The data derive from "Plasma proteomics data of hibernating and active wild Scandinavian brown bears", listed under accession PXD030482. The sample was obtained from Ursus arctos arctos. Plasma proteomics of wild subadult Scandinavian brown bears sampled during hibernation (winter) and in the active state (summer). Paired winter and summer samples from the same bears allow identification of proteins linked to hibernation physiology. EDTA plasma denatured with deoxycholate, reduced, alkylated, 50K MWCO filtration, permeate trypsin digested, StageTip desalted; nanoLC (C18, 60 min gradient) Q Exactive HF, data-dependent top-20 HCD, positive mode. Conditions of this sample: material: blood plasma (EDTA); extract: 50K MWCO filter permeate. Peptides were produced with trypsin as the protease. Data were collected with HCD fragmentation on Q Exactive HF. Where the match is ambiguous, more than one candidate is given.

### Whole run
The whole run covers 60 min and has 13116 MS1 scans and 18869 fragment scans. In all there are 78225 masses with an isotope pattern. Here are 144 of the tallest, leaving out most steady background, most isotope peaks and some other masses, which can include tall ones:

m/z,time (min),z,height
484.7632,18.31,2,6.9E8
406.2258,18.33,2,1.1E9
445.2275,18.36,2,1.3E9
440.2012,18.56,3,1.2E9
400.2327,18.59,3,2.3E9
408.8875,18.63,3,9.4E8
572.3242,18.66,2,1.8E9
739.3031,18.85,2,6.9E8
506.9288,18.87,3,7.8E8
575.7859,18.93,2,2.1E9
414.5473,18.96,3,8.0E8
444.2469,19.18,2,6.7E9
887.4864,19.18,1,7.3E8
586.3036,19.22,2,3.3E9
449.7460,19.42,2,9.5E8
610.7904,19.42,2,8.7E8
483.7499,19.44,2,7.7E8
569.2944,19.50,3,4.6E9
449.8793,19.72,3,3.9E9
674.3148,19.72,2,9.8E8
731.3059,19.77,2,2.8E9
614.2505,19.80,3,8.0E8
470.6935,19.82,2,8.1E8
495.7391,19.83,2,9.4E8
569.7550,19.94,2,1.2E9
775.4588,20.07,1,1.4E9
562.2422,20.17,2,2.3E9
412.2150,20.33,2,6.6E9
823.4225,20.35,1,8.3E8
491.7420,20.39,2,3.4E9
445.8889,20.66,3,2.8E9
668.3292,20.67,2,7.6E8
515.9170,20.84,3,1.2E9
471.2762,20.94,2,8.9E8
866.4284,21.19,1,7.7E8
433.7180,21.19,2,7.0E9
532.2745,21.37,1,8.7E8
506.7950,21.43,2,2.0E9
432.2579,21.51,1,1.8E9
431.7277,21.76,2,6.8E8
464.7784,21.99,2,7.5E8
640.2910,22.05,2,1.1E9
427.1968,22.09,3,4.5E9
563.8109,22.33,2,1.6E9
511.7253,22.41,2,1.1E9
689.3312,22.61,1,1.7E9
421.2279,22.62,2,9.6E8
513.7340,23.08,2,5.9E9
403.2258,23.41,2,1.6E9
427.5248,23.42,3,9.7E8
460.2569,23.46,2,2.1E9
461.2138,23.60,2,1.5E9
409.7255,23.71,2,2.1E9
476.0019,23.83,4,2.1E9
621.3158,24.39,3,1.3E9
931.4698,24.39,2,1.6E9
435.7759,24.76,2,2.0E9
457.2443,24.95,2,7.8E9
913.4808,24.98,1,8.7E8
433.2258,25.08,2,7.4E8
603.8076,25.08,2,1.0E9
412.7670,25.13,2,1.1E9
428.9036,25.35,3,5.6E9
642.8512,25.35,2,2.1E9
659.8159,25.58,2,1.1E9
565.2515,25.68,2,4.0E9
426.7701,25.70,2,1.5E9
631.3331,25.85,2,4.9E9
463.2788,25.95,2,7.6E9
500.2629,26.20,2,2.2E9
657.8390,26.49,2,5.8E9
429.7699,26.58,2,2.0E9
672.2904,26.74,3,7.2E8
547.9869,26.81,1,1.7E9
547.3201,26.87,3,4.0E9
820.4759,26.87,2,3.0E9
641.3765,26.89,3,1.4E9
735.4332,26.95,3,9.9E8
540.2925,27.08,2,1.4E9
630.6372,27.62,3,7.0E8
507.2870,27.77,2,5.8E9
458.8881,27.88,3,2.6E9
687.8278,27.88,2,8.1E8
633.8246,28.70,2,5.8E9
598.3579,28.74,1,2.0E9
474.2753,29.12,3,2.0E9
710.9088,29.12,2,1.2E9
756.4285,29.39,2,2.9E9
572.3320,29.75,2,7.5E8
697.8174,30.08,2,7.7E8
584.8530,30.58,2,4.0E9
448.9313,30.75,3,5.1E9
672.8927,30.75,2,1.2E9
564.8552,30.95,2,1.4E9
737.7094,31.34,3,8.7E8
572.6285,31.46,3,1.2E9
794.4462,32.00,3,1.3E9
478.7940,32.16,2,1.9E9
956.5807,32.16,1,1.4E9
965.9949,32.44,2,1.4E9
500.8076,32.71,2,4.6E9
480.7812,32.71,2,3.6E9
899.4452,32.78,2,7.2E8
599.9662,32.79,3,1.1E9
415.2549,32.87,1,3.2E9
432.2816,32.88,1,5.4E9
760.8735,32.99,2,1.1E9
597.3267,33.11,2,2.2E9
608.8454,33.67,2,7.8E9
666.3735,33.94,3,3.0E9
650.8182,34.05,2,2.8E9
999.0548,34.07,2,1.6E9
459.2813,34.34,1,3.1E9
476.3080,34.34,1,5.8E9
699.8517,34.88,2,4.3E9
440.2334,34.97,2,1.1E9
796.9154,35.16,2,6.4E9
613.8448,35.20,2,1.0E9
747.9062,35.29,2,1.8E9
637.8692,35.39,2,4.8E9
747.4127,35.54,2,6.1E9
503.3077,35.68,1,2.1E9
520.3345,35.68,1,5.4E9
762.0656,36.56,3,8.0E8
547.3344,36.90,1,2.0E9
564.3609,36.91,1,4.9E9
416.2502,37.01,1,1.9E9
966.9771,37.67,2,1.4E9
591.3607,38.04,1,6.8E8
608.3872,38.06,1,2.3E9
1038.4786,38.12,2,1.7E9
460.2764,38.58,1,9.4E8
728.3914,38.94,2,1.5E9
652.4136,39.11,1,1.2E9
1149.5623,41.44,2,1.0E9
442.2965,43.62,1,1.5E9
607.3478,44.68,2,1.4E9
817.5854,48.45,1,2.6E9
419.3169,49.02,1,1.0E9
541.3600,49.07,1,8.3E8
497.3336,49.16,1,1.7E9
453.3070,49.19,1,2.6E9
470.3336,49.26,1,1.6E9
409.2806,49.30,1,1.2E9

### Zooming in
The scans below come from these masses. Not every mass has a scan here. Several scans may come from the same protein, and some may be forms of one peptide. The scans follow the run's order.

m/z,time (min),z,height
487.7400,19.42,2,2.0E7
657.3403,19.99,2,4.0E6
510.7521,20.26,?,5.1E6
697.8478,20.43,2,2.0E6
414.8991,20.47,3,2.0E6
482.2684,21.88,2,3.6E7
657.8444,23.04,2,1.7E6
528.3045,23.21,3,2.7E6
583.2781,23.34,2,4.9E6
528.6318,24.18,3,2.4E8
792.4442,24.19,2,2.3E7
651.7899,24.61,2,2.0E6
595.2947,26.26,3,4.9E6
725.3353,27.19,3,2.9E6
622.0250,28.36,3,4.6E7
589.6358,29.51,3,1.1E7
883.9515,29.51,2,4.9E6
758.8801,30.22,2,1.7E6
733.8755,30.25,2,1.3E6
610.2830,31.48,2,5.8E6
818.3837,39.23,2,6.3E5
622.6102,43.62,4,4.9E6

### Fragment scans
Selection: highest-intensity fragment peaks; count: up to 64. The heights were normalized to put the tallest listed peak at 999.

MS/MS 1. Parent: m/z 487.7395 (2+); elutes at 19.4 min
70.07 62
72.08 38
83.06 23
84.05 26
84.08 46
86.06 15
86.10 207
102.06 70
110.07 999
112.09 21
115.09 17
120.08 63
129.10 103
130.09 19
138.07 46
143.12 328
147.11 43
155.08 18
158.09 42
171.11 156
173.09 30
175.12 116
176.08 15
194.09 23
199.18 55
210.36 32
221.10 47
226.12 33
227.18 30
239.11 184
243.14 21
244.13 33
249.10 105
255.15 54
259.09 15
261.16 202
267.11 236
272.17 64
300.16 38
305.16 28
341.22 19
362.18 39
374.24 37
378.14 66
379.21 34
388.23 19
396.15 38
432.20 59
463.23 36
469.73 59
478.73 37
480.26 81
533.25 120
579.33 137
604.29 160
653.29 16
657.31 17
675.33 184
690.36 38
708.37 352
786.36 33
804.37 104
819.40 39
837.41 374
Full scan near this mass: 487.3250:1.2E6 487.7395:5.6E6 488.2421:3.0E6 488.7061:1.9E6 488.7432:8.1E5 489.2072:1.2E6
Matches:
- GLEAATC(cam)PR, 0.99
From: Corticosteroid-binding globulin (Serpina6, B2D1U1, Ursus arctos)
Fragment matches: a2 at 143.12 | L/I immonium at 86.10 | y6 at 675.33 | y5 at 604.29 | b2 at 171.11 | y4 at 533.25 | y1 at 175.12 | y7 at 804.37 | E immonium at 102.06 | y2 at 272.17 | P immonium at 70.07 | y3 at 432.20 | y2-NH3 at 255.15 | y1-NH3 at 158.09 | b3 at 300.16 | parent-H2O^2+ at 478.73 | internal AAT-H2O at 226.12 | internal AAT at 244.13 | y7-H2O at 786.36 | E-H2O immonium at 84.05 | R-NH3 immonium at 112.09 | y6-H2O at 657.31

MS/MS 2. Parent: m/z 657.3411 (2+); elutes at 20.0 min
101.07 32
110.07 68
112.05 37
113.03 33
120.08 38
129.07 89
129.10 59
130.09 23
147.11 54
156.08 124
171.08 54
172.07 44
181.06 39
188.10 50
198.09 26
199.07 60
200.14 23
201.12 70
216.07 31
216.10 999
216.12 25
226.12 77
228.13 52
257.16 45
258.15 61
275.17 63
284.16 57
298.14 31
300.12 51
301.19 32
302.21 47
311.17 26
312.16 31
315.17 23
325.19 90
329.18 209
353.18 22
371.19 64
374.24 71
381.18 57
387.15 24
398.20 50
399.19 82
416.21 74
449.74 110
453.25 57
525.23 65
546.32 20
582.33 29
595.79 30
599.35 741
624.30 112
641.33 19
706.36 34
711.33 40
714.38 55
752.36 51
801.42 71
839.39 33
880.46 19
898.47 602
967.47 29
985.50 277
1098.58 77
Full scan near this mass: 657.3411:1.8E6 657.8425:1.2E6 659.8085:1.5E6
Matches:
- TNLSPSDPQVQK, 0.99
From: Cystatin E/M (CST6, A0A452S472, Ursus americanus)
Fragment matches: b2 at 216.10 | y5 at 599.35 | y8 at 898.47 | y9 at 985.50 | b3 at 329.18 | internal PSDPQV at 624.30 | y8^2+ at 449.74 | internal PQV at 325.19 | b4-NH3 at 399.19 | internal PQ at 226.12 | y10 at 1098.58 | b4 at 416.21 | y7 at 801.42 | y3 at 374.24 | internal LS at 201.12 | internal PSDPQ at 525.23 | y2 at 275.17 | y2-NH3 at 258.15 | b2-NH3 at 199.07 | y1-H2O at 129.10 | internal PQVQ at 453.25 | y6 at 714.38 | y1 at 147.11 | internal NL at 228.13 | internal PSD at 300.12 | a2 at 188.10 | b4-H2O at 398.20 | y2-H2O at 257.16 | a3 at 301.19 | Q immonium at 101.07 | b3-NH3 at 312.16 | y9-H2O at 967.47 | y5-NH3 at 582.33 | b2-H2O at 198.09 | b3-H2O at 311.17 | internal SPSD at 387.15 | internal NL-CO at 200.14 | internal NLS at 315.17 | y1-NH3 at 130.09 | y8-H2O at 880.46

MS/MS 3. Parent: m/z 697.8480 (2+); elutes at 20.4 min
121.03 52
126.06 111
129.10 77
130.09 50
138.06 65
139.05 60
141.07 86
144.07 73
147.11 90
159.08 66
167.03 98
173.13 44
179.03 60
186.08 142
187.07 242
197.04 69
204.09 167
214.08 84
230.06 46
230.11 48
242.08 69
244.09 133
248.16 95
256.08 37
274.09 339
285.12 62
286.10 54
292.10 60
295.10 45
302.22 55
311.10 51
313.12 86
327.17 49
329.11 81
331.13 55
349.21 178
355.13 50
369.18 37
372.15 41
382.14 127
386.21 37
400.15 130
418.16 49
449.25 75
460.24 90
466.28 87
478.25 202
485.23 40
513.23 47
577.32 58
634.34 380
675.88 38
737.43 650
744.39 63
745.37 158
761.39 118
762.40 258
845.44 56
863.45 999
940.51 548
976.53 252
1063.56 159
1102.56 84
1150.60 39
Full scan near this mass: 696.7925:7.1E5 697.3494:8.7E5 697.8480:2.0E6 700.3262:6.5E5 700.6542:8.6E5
Matches:
- ADGSSITQGVETTK isolated at M+1, 0.90
From: Ig-like domain-containing protein (A0A452QAK1, Ursus americanus)
Fragment matches: y8 at 863.45 | y6 at 634.34 | y7 at 762.40 | y9 at 976.53 | b2 at 187.07 | y4 at 478.25 | y3 at 349.21 | y10 at 1063.56 | y7-NH3 at 745.37 | b3 at 244.09 | b5-H2O at 400.15 | y2 at 248.16 | y1 at 147.11 | y4-H2O at 460.24 | b4-H2O at 313.12 | y1-H2O at 129.10 | a2 at 159.08 | y7-H2O at 744.39 | y5 at 577.32 | y8-H2O at 845.44 | b4 at 331.13 | y1-NH3 at 130.09 | b5 at 418.16 | internal TQ at 230.11 | b6-H2O at 513.23 | y11 at 1150.60 | internal TQGV at 386.21

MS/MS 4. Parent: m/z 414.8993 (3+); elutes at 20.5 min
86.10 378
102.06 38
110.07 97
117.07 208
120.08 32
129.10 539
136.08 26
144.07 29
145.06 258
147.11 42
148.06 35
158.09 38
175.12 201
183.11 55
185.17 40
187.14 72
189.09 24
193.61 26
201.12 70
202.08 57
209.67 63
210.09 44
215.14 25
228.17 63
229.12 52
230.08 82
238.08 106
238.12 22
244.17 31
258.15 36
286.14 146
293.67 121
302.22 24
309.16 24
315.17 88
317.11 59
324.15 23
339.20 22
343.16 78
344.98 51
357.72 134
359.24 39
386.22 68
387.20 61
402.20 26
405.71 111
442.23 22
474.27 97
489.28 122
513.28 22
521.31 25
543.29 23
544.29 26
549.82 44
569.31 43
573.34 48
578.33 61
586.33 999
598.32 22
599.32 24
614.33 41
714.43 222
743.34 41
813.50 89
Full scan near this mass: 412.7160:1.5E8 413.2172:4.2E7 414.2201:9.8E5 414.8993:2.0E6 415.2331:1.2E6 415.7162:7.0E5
Matches:
- SGGDLVKPGGSLR, 0.99
From: Ig-like domain-containing protein (A0A452Q8Q7, Ursus americanus)
Fragment matches: y6 at 586.33 | L/I immonium at 86.10 | b2 at 145.06 | y7 at 714.43 | a2 at 117.07 | y1 at 175.12 | internal GDL at 286.14 | y7^2+ at 357.72 | y5 at 489.28 | y6^2+ at 293.67 | y8 at 813.50 | internal GGSL at 315.17 | internal GGD at 230.08 | internal GGDL at 343.16 | internal SL at 201.12 | internal VK at 228.17 | y12^2+ at 578.33 | b4 at 317.11 | b3 at 202.08 | internal SL-H2O at 183.11 | internal DL at 229.12 | y11^2+ at 549.82 | y6-NH3 at 569.31 | y1-NH3 at 158.09 | internal GSL at 258.15 | y10^2+ at 521.31

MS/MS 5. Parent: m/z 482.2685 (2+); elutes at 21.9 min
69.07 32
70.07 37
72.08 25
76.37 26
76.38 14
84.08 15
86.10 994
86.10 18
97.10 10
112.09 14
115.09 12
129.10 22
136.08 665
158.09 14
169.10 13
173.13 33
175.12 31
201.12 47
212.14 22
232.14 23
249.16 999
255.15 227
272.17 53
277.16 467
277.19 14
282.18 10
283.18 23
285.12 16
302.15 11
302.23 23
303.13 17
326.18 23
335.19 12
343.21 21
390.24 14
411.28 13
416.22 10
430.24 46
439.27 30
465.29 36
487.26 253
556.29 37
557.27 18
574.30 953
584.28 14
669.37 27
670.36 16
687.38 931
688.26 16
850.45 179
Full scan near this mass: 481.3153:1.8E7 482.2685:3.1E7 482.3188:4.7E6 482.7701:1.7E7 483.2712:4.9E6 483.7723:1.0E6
Matches:
- IYISGSAPR, 0.99
From: Vitronectin (VTN, A0A384CFD0, Ursus maritimus)
Fragment matches: a2 at 249.16 | L/I immonium at 86.10 | y6 at 574.30 | y7 at 687.38 | Y immonium at 136.08 | b2 at 277.16 | y5 at 487.26 | y2-NH3 at 255.15 | y8 at 850.45 | y2 at 272.17 | internal IS at 201.12 | y4 at 430.24 | P immonium at 70.07 | y6-H2O at 556.29 | internal IS-CO at 173.13 | y1 at 175.12 | y7-H2O at 669.37 | y3-NH3 at 326.18 | y3 at 343.21 | y6-NH3 at 557.27 | internal SGSA at 303.13 | y7-NH3 at 670.36 | y1-NH3 at 158.09 | R-NH3 immonium at 112.09 | b3 at 390.24 | internal AP at 169.10 | y7-H2O^2+ at 335.19

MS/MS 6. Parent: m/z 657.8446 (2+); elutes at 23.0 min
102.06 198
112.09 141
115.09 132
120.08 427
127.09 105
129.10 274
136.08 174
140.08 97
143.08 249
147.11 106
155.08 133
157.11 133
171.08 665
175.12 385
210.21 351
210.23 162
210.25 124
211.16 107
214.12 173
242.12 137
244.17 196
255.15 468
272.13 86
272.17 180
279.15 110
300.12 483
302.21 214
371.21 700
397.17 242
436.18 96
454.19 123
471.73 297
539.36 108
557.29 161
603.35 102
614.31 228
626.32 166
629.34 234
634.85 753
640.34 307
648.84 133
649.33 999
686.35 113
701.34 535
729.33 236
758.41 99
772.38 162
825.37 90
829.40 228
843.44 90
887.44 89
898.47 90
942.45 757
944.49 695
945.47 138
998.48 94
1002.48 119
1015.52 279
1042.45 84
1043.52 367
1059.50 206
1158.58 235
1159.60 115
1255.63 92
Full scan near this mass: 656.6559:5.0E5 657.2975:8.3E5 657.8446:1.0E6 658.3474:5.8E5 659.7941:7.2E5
Matches:
- RVDTVS(fo)PPYPR, 0.85
From: Vitronectin (VTN, A0A384CFD0, Ursus maritimus)
Fragment matches: parent-NH3^2+ at 649.33 | b3 at 371.21 | y8 at 944.49 | y2-NH3 at 255.15 | y1 at 175.12 | b9 at 1043.52 | a9 at 1015.52 | y10 at 1158.58 | y5 at 629.34 | y9 at 1059.50 | y2 at 272.17 | Y immonium at 136.08 | R-NH3 immonium at 112.09 | parent-H2O^2+ at 648.84 | y1-H2O at 157.11 | b6 at 686.35 | y7 at 843.44

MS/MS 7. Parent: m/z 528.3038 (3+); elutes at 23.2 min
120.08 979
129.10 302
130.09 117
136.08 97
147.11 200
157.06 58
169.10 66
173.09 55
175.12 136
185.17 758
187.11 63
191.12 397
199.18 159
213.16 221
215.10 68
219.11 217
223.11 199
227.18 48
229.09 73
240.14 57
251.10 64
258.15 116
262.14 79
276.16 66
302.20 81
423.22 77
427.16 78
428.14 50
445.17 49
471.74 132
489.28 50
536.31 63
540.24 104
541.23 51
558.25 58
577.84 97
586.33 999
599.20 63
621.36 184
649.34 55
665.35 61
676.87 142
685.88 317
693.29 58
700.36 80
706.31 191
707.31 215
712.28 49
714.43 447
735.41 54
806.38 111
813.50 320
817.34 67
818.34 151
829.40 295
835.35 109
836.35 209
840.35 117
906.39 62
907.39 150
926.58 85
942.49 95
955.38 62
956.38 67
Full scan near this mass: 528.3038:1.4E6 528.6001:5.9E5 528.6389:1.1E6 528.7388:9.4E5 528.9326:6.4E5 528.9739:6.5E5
Matches:
- LVESGGNLVKPGGSLR, 0.99
From: a variant or close relative of Ig-like domain-containing protein (A0A452Q8Q7, Ursus americanus)
Fragment matches: y6 at 586.33 | a2 at 185.17 | y7 at 714.43 | y8 at 813.50 | y14^2+ at 685.88 | b2 at 213.16 | y13^2+ at 621.36 | y14-H2O^2+ at 676.87 | y1 at 175.12 | internal GSL at 258.15 | y12^2+ at 577.84 | y9 at 926.58 | internal GGN at 229.09 | internal GSL-H2O at 240.14 | y15^2+ at 735.41 | y5 at 489.28

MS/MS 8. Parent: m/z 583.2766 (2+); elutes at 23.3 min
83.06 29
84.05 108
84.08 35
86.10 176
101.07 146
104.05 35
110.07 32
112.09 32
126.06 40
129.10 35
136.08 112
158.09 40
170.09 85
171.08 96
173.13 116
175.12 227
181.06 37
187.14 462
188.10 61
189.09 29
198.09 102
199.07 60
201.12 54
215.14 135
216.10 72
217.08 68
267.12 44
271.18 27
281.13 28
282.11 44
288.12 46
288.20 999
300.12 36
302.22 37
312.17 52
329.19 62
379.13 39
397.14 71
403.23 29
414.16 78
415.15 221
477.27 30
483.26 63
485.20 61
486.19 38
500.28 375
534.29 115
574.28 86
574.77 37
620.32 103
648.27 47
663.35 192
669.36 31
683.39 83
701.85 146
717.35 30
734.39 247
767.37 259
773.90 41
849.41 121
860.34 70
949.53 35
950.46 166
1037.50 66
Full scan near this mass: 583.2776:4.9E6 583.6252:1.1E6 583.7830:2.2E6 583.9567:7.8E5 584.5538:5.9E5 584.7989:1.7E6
Matches:
- QSTDAYPDLR, 0.90
From: Vitamin K-dependent protein S (PROS1, A0A384D6Q6, Ursus maritimus)
Fragment matches: y2 at 288.20 | y4 at 500.28 | y6 at 734.39 | y1 at 175.12 | b4-NH3 at 415.15 | y5 at 663.35 | L/I immonium at 86.10 | y8 at 950.46 | a1 at 101.07 | y7 at 849.41 | Y immonium at 136.08 | Q-NH3 immonium at 84.05 | b2-H2O at 198.09 | internal ST-H2O at 171.08 | parent-H2O^2+ at 574.28 | b4-H2O at 414.16 | b2 at 216.10 | b8-H2O at 860.34 | internal TD at 217.08 | y9 at 1037.50 | y4-NH3 at 483.26 | a2 at 188.10 | b5-H2O at 485.20 | b2-NH3 at 199.07 | b6-H2O at 648.27 | internal TDA at 288.12 | y1-NH3 at 158.09 | b5-NH3 at 486.19 | parent-NH3^2+ at 574.77 | b3-NH3 at 300.12 | R-NH3 immonium at 112.09 | internal ST at 189.09 | y3 at 403.23 | y2-NH3 at 271.18

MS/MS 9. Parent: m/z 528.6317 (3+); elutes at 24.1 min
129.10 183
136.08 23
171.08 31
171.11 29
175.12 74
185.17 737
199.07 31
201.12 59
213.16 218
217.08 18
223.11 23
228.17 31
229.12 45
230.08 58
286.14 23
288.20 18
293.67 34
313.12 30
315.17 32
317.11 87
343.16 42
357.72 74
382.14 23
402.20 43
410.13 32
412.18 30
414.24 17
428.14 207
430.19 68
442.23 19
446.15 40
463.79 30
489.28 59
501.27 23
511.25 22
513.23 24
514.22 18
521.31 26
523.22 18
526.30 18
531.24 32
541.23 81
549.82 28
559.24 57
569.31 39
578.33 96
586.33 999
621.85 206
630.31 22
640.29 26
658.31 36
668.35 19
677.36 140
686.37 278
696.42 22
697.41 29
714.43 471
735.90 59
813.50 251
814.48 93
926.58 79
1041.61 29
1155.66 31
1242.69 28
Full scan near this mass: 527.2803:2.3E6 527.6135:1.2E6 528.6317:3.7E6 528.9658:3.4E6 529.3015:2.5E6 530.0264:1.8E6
Relative to scan 4, this peptide measures about 341.20 Da heavier. Shared peaks include scan 4's y6, y6^2+, y7, y7^2+, y8, y10^2+, y11^2+ and y12^2+. Moved by the same mass: that scan's b4 to 658.31 (b7 here).
Matches:
- LVESGGDLVKPGGSLR, 0.99
From: Ig-like domain-containing protein (A0A452Q8Q7, Ursus americanus)
Fragment matches: y6 at 586.33 | a2 at 185.17 | y7 at 714.43 | y14^2+ at 686.37 | y8 at 813.50 | b2 at 213.16 | y13^2+ at 621.85 | y14-H2O^2+ at 677.36 | y12^2+ at 578.33 | internal SGGD at 317.11 | y9 at 926.58 | y7^2+ at 357.72 | y1 at 175.12 | internal SL at 201.12 | y15^2+ at 735.90 | y5 at 489.28 | internal GGD at 230.08 | internal VE at 229.12 | internal GGDL at 343.16 | y6-NH3 at 569.31 | b7 at 658.31 | y6^2+ at 293.67 | internal GGSL at 315.17 | internal VK at 228.17 | y12 at 1155.66 | internal ES-H2O at 199.07 | y9^2+ at 463.79 | y7-NH3 at 697.41 | y10 at 1041.61 | y13 at 1242.69 | y11^2+ at 549.82 | y10^2+ at 521.31 | b7-H2O at 640.29 | internal GDL at 286.14 | a7 at 630.31 | y7-H2O at 696.42 | y2 at 288.20 | internal ES at 217.08

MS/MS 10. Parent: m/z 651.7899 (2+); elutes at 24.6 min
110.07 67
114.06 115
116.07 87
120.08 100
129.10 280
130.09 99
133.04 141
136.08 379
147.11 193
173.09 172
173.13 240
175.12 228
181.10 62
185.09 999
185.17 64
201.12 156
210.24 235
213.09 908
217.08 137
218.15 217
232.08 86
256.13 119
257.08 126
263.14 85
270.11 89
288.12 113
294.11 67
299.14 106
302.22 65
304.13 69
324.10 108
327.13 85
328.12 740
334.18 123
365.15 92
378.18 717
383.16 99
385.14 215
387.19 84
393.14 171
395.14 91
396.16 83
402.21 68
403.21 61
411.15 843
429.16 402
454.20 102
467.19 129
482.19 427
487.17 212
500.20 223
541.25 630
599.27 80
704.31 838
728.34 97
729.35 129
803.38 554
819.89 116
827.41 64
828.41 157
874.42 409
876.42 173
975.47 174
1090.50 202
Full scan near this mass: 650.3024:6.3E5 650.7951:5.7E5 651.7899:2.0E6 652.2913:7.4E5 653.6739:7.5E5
Matches:
- (+26)-ADDTAVYYC(cam)AK, 0.90
From: a variant or close relative of Ig-like domain-containing protein (A0A452Q8Q7, Ursus americanus)
Fragment matches: a2 at 185.09 | b2 at 213.09 | b4-H2O at 411.15 | y5 at 704.31 | b3 at 328.12 | y3 at 378.18 | y4 at 541.25 | y6 at 803.38 | b5-H2O at 482.19 | y7 at 874.42 | b4 at 429.16 | Y immonium at 136.08 | y1-H2O at 129.10 | b5 at 500.20 | y2 at 218.15 | internal YYC(cam) at 487.17 | y9 at 1090.50 | y1 at 147.11 | internal TA at 173.09 | y2-NH3 at 201.12 | C(cam) immonium at 133.04 | internal DT at 217.08 | internal AVY at 334.18 | internal DTA at 288.12 | internal YC(cam) at 324.10 | internal YY-CO at 299.14 | y1-NH3 at 130.09 | internal YC(cam)A at 395.14 | internal DTA-H2O at 270.11 | internal C(cam)A at 232.08 | internal VY at 263.14 | internal YY at 327.13 | internal DTAV at 387.19 | b6 at 599.27

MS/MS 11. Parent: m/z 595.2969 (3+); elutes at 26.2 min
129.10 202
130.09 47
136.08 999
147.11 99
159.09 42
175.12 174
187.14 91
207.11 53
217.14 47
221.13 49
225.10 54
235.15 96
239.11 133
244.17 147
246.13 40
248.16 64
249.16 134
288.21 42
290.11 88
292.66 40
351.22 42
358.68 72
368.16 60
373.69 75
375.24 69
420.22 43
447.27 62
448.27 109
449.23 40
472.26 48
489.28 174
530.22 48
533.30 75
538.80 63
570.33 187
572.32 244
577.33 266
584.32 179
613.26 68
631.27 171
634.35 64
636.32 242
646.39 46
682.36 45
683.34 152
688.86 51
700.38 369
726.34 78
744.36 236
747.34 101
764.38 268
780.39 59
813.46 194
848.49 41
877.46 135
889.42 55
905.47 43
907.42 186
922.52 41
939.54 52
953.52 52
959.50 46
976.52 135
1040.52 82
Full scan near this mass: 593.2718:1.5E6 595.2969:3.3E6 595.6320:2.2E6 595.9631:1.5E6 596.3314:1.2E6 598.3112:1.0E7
Matches:
- DN(deam)GKNTLYLQM(ox)NSLR, 0.85
- DNGKN(deam)TLYLQM(ox)NSLR, 0.10
From: Ig-like domain-containing protein (A0A452Q8Q7, Ursus americanus)
Fragment matches (first sequence): Y immonium at 136.08 | y6-CH4SO at 700.38 | y6 at 764.38 | y5-CH4SO at 572.32 | y5 at 636.32 | b7 at 744.36 | y7-CH4SO at 813.46 | b8 at 907.42 | y1 at 175.12 | y4 at 489.28 | b6 at 631.27 | y7 at 877.46 | y8-CH4SO at 976.52 | y8 at 1040.52 | b7-H2O at 726.34 | y6-H2O^2+ at 373.69 | y3 at 375.24 | b6-H2O at 613.26 | b5 at 530.22 | y4-NH3 at 472.26 | y2 at 288.21

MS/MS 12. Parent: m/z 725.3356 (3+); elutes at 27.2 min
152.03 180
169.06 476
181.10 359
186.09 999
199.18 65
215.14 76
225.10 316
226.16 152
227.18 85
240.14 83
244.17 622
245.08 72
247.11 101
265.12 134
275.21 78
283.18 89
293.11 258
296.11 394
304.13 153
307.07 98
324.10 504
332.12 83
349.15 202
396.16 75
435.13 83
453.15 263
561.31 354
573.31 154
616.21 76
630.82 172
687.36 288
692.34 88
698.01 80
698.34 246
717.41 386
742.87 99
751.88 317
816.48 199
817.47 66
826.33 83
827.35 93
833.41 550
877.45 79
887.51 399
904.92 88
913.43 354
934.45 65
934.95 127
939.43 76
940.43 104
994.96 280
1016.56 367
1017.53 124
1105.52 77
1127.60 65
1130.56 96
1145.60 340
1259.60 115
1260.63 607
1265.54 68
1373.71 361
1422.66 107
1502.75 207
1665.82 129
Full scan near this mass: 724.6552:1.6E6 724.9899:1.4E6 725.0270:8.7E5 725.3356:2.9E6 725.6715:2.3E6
Matches:
- GQYC(cam)YELDEEAVRPGYPK, 0.99
From: Vitronectin (VTN, A0A384CFD0, Ursus maritimus)
Fragment matches: b2 at 186.09 | y2 at 244.17 | y11 at 1260.63 | y14^2+ at 833.41 | internal YC(cam) at 324.10 | b2-NH3 at 169.06 | y8 at 887.51 | internal YC(cam)-CO at 296.11 | y6 at 717.41 | y9 at 1016.56 | y12 at 1373.71 | y5 at 561.31 | y15^2+ at 913.43 | y10 at 1145.60 | y13^2+ at 751.88 | y12^2+ at 687.36 | y16^2+ at 994.96 | internal C(cam)YE at 453.15 | internal YE at 293.11 | y13 at 1502.75 | b3 at 349.15 | y7 at 816.48 | y11^2+ at 630.82 | y10^2+ at 573.31 | y2-H2O at 226.16 | internal YE-CO at 265.12 | y14 at 1665.82 | y13-H2O^2+ at 742.87 | y15-NH3^2+ at 904.92 | b3-NH3 at 332.12 | internal C(cam)YE-H2O at 435.13 | internal YC(cam)YE at 616.21 | internal DE at 245.08 | y10-H2O at 1127.60

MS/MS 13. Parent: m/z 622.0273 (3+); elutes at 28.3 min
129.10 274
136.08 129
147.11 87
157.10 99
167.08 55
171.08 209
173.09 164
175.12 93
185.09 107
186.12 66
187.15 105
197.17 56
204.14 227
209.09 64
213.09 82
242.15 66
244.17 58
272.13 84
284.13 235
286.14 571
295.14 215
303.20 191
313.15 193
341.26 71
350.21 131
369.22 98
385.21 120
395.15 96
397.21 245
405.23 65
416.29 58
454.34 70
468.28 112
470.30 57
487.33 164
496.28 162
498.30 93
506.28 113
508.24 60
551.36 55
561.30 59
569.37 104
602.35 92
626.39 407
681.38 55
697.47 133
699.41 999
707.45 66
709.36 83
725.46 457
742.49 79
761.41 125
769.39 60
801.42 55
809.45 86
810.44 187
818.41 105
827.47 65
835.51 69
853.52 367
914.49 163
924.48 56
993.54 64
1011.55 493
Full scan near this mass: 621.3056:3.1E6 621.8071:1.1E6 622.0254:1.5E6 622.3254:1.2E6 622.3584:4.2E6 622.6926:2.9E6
Matches:
- KVLLDGVQPSQPDALVGK, 0.75
Fragment matches: y7 at 699.41 | internal LDG at 286.14 | y10 at 1011.55 | b7 at 725.46 | b6 at 626.39 | b8 at 853.52 | y1-H2O at 129.10 | internal PDAL at 397.21 | internal PDA at 284.13 | y2 at 204.14 | internal QPS-H2O at 295.14 | internal QPS at 313.15 | y3 at 303.20 | y8-NH3 at 810.44 | y5 at 487.33 | y9 at 914.49 | internal PDALV at 496.28 | a7 at 697.47 | y7^2+ at 350.21 | internal LDGV at 385.21 | y10^2+ at 506.28 | internal PS at 185.09 | b5 at 569.37 | internal GV at 157.10 | y6 at 602.35 | y1 at 147.11 | internal DGV at 272.13 | internal PD at 213.09 | b3 at 341.26 | b4 at 454.34 | b8-H2O at 835.51 | b7-H2O at 707.45 | y2-H2O at 186.12 | y8 at 827.47 | y8-H2O^2+ at 405.23 | y10-H2O at 993.54 | y11-H2O^2+ at 561.30 | y5^2+ at 244.17 | y4 at 416.29 | y5-NH3 at 470.30 | b5-H2O at 551.36 | internal PS-H2O at 167.08

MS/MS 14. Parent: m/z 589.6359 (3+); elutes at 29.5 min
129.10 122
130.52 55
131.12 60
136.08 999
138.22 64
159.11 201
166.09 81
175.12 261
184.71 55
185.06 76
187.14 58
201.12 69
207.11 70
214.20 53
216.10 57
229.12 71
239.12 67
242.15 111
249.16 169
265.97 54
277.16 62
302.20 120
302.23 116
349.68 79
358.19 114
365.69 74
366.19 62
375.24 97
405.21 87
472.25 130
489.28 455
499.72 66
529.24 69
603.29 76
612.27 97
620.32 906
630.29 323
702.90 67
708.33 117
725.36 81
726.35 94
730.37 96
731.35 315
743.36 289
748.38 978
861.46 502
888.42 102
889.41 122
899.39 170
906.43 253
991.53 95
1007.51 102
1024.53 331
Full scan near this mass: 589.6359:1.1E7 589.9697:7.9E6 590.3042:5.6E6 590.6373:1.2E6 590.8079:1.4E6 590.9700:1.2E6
Against scan 11, this peptide measures about 16.98 Da lighter. The peaks in common include that scan's y1, y3 and y4.
Matches:
- DNGKNTLYLQMNSLR, 0.99
From: Ig-like domain-containing protein (A0A452Q8Q7, Ursus americanus)
Fragment matches: Y immonium at 136.08 | y6 at 748.38 | y5 at 620.32 | y7 at 861.46 | y4 at 489.28 | y8 at 1024.53 | b6 at 630.29 | y6-NH3 at 731.35 | b7 at 743.36 | y1 at 175.12 | b8 at 906.43 | internal LY-CO at 249.16 | y4-NH3 at 472.25 | b8-NH3 at 889.41 | internal LQ at 242.15 | b8-H2O at 888.42 | y8-NH3 at 1007.51 | b6-H2O at 612.27 | y3 at 375.24 | y6-H2O at 730.37 | b7-NH3 at 726.35 | internal YLQ at 405.21 | b7-H2O at 725.36 | y5-NH3 at 603.29 | y6-H2O^2+ at 365.69 | internal SL at 201.12 | b5 at 529.24 | internal LY at 277.16 | internal NT at 216.10

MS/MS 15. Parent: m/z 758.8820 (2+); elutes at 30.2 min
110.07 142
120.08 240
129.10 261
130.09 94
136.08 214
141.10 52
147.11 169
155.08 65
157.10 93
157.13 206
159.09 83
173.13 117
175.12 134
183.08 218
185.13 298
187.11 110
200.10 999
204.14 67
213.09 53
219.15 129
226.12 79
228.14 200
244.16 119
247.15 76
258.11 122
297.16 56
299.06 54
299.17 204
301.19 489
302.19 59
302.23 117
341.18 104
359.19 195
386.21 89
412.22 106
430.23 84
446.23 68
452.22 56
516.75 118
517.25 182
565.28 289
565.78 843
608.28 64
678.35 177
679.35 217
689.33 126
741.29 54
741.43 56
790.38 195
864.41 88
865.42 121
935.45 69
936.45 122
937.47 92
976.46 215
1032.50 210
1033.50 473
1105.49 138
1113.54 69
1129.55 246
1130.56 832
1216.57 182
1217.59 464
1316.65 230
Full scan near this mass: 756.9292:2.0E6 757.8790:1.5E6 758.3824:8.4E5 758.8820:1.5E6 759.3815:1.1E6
Matches:
- ALVQEWTMQEPGK, 0.99
From: von Willebrand factor (VWF, A0A452SAP8, Ursus americanus)
Fragment matches: y3 at 301.19 | b2 at 185.13 | y1-H2O at 129.10 | y8 at 976.46 | a2 at 157.13 | y7 at 790.38 | b10 at 1216.57 | y1 at 147.11 | y9 at 1105.49 | y6 at 689.33 | y2-NH3 at 187.11 | y4-H2O at 412.22 | y1-NH3 at 130.09 | y4 at 430.23 | W immonium at 159.09 | y2 at 204.14 | y10-H2O^2+ at 608.28
Further peaks fit a co-eluting peptide: AQVSPPAADMLQMR [z=2] - y1 at 175.12 | b2 at 200.10 | b3 at 299.17 | b4 at 386.21 | y5 at 678.35 | y7 at 864.41 | y9 at 1032.50 | y10 at 1129.55

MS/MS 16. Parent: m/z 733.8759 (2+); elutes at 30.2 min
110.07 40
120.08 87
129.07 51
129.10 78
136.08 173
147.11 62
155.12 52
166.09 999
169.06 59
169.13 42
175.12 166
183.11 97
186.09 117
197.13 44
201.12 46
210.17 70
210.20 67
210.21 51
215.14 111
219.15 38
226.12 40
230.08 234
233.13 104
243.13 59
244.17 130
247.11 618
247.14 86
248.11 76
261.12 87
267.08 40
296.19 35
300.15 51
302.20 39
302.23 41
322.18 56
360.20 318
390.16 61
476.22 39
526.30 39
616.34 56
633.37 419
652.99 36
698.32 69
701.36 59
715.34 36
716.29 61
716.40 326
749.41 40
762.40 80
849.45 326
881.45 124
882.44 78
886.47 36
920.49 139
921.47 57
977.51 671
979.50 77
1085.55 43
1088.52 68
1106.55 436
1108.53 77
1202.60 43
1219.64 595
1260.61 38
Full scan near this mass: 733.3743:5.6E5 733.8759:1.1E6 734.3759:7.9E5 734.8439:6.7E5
Matches:
- VM(ox)LEGASEPLTFR isolated at M+1, 0.99
From: Corticosteroid-binding globulin (Serpina6, B2D1U1, Ursus arctos)
Fragment matches: y9 at 977.51 | b2 at 247.11 | y11 at 1219.64 | y10 at 1106.55 | y5 at 633.37 | y7 at 849.45 | b3 at 360.20 | y1 at 175.12 | y8 at 920.49 | internal LT at 215.14 | b2-CH4SO at 183.11 | F immonium at 120.08 | y2 at 322.18 | y5-NH3 at 616.34 | internal GA at 129.07 | internal LT-H2O at 197.13

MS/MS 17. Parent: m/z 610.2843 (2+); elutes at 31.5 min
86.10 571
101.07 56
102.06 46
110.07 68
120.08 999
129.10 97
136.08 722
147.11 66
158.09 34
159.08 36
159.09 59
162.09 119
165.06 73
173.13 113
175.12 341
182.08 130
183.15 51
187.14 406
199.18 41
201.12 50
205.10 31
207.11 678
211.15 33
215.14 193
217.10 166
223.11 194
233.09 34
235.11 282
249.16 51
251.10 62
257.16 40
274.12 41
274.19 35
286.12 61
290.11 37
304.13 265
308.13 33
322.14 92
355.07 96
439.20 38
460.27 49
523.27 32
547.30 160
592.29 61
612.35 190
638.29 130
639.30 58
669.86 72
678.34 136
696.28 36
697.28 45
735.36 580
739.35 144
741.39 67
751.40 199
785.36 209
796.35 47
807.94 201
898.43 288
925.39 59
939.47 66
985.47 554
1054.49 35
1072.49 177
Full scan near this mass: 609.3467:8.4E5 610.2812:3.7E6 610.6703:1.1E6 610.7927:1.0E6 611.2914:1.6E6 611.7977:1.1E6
Matches:
- FSSYGMSWVR, 0.99
From: Ig-like domain-containing protein (A0A452Q8Q7, Ursus americanus)
Fragment matches: F immonium at 120.08 | Y immonium at 136.08 | a2 at 207.11 | y6 at 735.36 | y8 at 985.47 | y1 at 175.12 | y7 at 898.43 | b2 at 235.11 | b3-H2O at 304.13 | internal SY-CO at 223.11 | y9 at 1072.49 | b2-H2O at 217.10 | y4 at 547.30 | y5 at 678.34 | b3 at 322.14 | internal SY at 251.10 | W immonium at 159.09 | y3 at 460.27 | internal SW at 274.12 | y2-NH3 at 257.16 | internal SYG-H2O at 290.11 | y2 at 274.19 | y9-H2O at 1054.49 | internal SY-H2O at 233.09 | y1-NH3 at 158.09 | internal SYG at 308.13

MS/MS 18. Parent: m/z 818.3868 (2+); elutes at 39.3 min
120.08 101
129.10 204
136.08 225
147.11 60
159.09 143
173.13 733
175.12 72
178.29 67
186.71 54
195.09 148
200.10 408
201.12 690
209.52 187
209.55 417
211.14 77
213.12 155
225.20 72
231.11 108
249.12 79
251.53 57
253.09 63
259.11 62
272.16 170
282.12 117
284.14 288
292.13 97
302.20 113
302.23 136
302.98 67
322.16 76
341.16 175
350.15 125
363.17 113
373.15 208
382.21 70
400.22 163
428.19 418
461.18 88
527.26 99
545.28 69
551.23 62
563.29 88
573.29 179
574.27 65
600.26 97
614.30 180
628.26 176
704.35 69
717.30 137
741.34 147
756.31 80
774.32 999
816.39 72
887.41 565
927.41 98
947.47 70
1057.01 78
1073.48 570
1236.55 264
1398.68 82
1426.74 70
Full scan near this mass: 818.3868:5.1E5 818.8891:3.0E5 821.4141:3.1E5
Matches:
- SIAQYWLGCSVSGHQ, 0.99
From: Vitronectin (VTN, A0A384CFD0, Ursus maritimus)
Fragment matches: y8 at 774.32 | a2 at 173.13 | b2 at 201.12 | y10 at 1073.48 | y9 at 887.41 | y4 at 428.19 | internal AQ at 200.10 | y2 at 284.14 | y11 at 1236.55 | Y immonium at 136.08 | y6 at 614.30 | y3 at 341.16 | b3 at 272.16 | b4 at 400.22 | internal GH at 195.09 | W immonium at 159.09 | y7 at 717.30 | y7-H2O^2+ at 350.15 | internal SGH at 282.12 | internal AQY at 363.17 | y5 at 527.26 | b5 at 563.29 | y8-H2O at 756.31 | b4-H2O at 382.21 | b5-H2O at 545.28

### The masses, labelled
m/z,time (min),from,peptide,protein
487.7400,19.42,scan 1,GLEAATC(cam)PR,Serpina6
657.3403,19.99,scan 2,TNLSPSDPQVQK,CST6
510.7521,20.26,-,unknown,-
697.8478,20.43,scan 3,ADGSSITQGVETTK isolated at M+1,Ig-like domain-containing protein (A0A452QAK1)
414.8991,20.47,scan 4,SGGDLVKPGGSLR,Ig-like domain-containing protein (A0A452Q8Q7)
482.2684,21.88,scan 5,IYISGSAPR,VTN
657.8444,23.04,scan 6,RVDTVS(fo)PPYPR,VTN
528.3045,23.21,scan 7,LVESGGNLVKPGGSLR,a variant or close relative of Ig-like domain-containing protein (A0A452Q8Q7)
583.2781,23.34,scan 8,QSTDAYPDLR,PROS1
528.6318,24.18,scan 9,LVESGGDLVKPGGSLR,Ig-like domain-containing protein (A0A452Q8Q7)
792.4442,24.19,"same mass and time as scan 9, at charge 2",LVESGGDLVKPGGSLR,Ig-like domain-containing protein (A0A452Q8Q7)
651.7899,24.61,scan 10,(+26)-ADDTAVYYC(cam)AK,a variant or close relative of Ig-like domain-containing protein (A0A452Q8Q7)
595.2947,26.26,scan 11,DN(deam)GKNTLYLQM(ox)NSLR (site uncertain),Ig-like domain-containing protein (A0A452Q8Q7)
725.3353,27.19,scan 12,GQYC(cam)YELDEEAVRPGYPK,VTN
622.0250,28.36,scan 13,KVLLDGVQPSQPDALVGK (uncertain),-
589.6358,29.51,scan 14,DNGKNTLYLQMNSLR,Ig-like domain-containing protein (A0A452Q8Q7)
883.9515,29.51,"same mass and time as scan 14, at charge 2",DNGKNTLYLQMNSLR,Ig-like domain-containing protein (A0A452Q8Q7)
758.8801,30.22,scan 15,ALVQEWTMQEPGK,VWF
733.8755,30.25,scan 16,VM(ox)LEGASEPLTFR isolated at M+1,Serpina6
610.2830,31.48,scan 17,FSSYGMSWVR,Ig-like domain-containing protein (A0A452Q8Q7)
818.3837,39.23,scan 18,SIAQYWLGCSVSGHQ,VTN
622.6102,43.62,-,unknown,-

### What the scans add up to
- Scans 1 and 16: 2 peptides of Corticosteroid-binding globulin (Serpina6, B2D1U1, Ursus arctos). These scans cover residues 357-378 of its 405 residues.
- Scans 4, 7, 9, 10, 11, 14 and 17: 6 peptides of Ig-like domain-containing protein (A0A452Q8Q7, Ursus americanus) or of its close relatives.
- Scans 5, 6, 12 and 18: 4 peptides of Vitronectin (VTN, A0A384CFD0, Ursus maritimus). These scans cover residues 169-186, 346-354 and 445-470 of its 470 residues.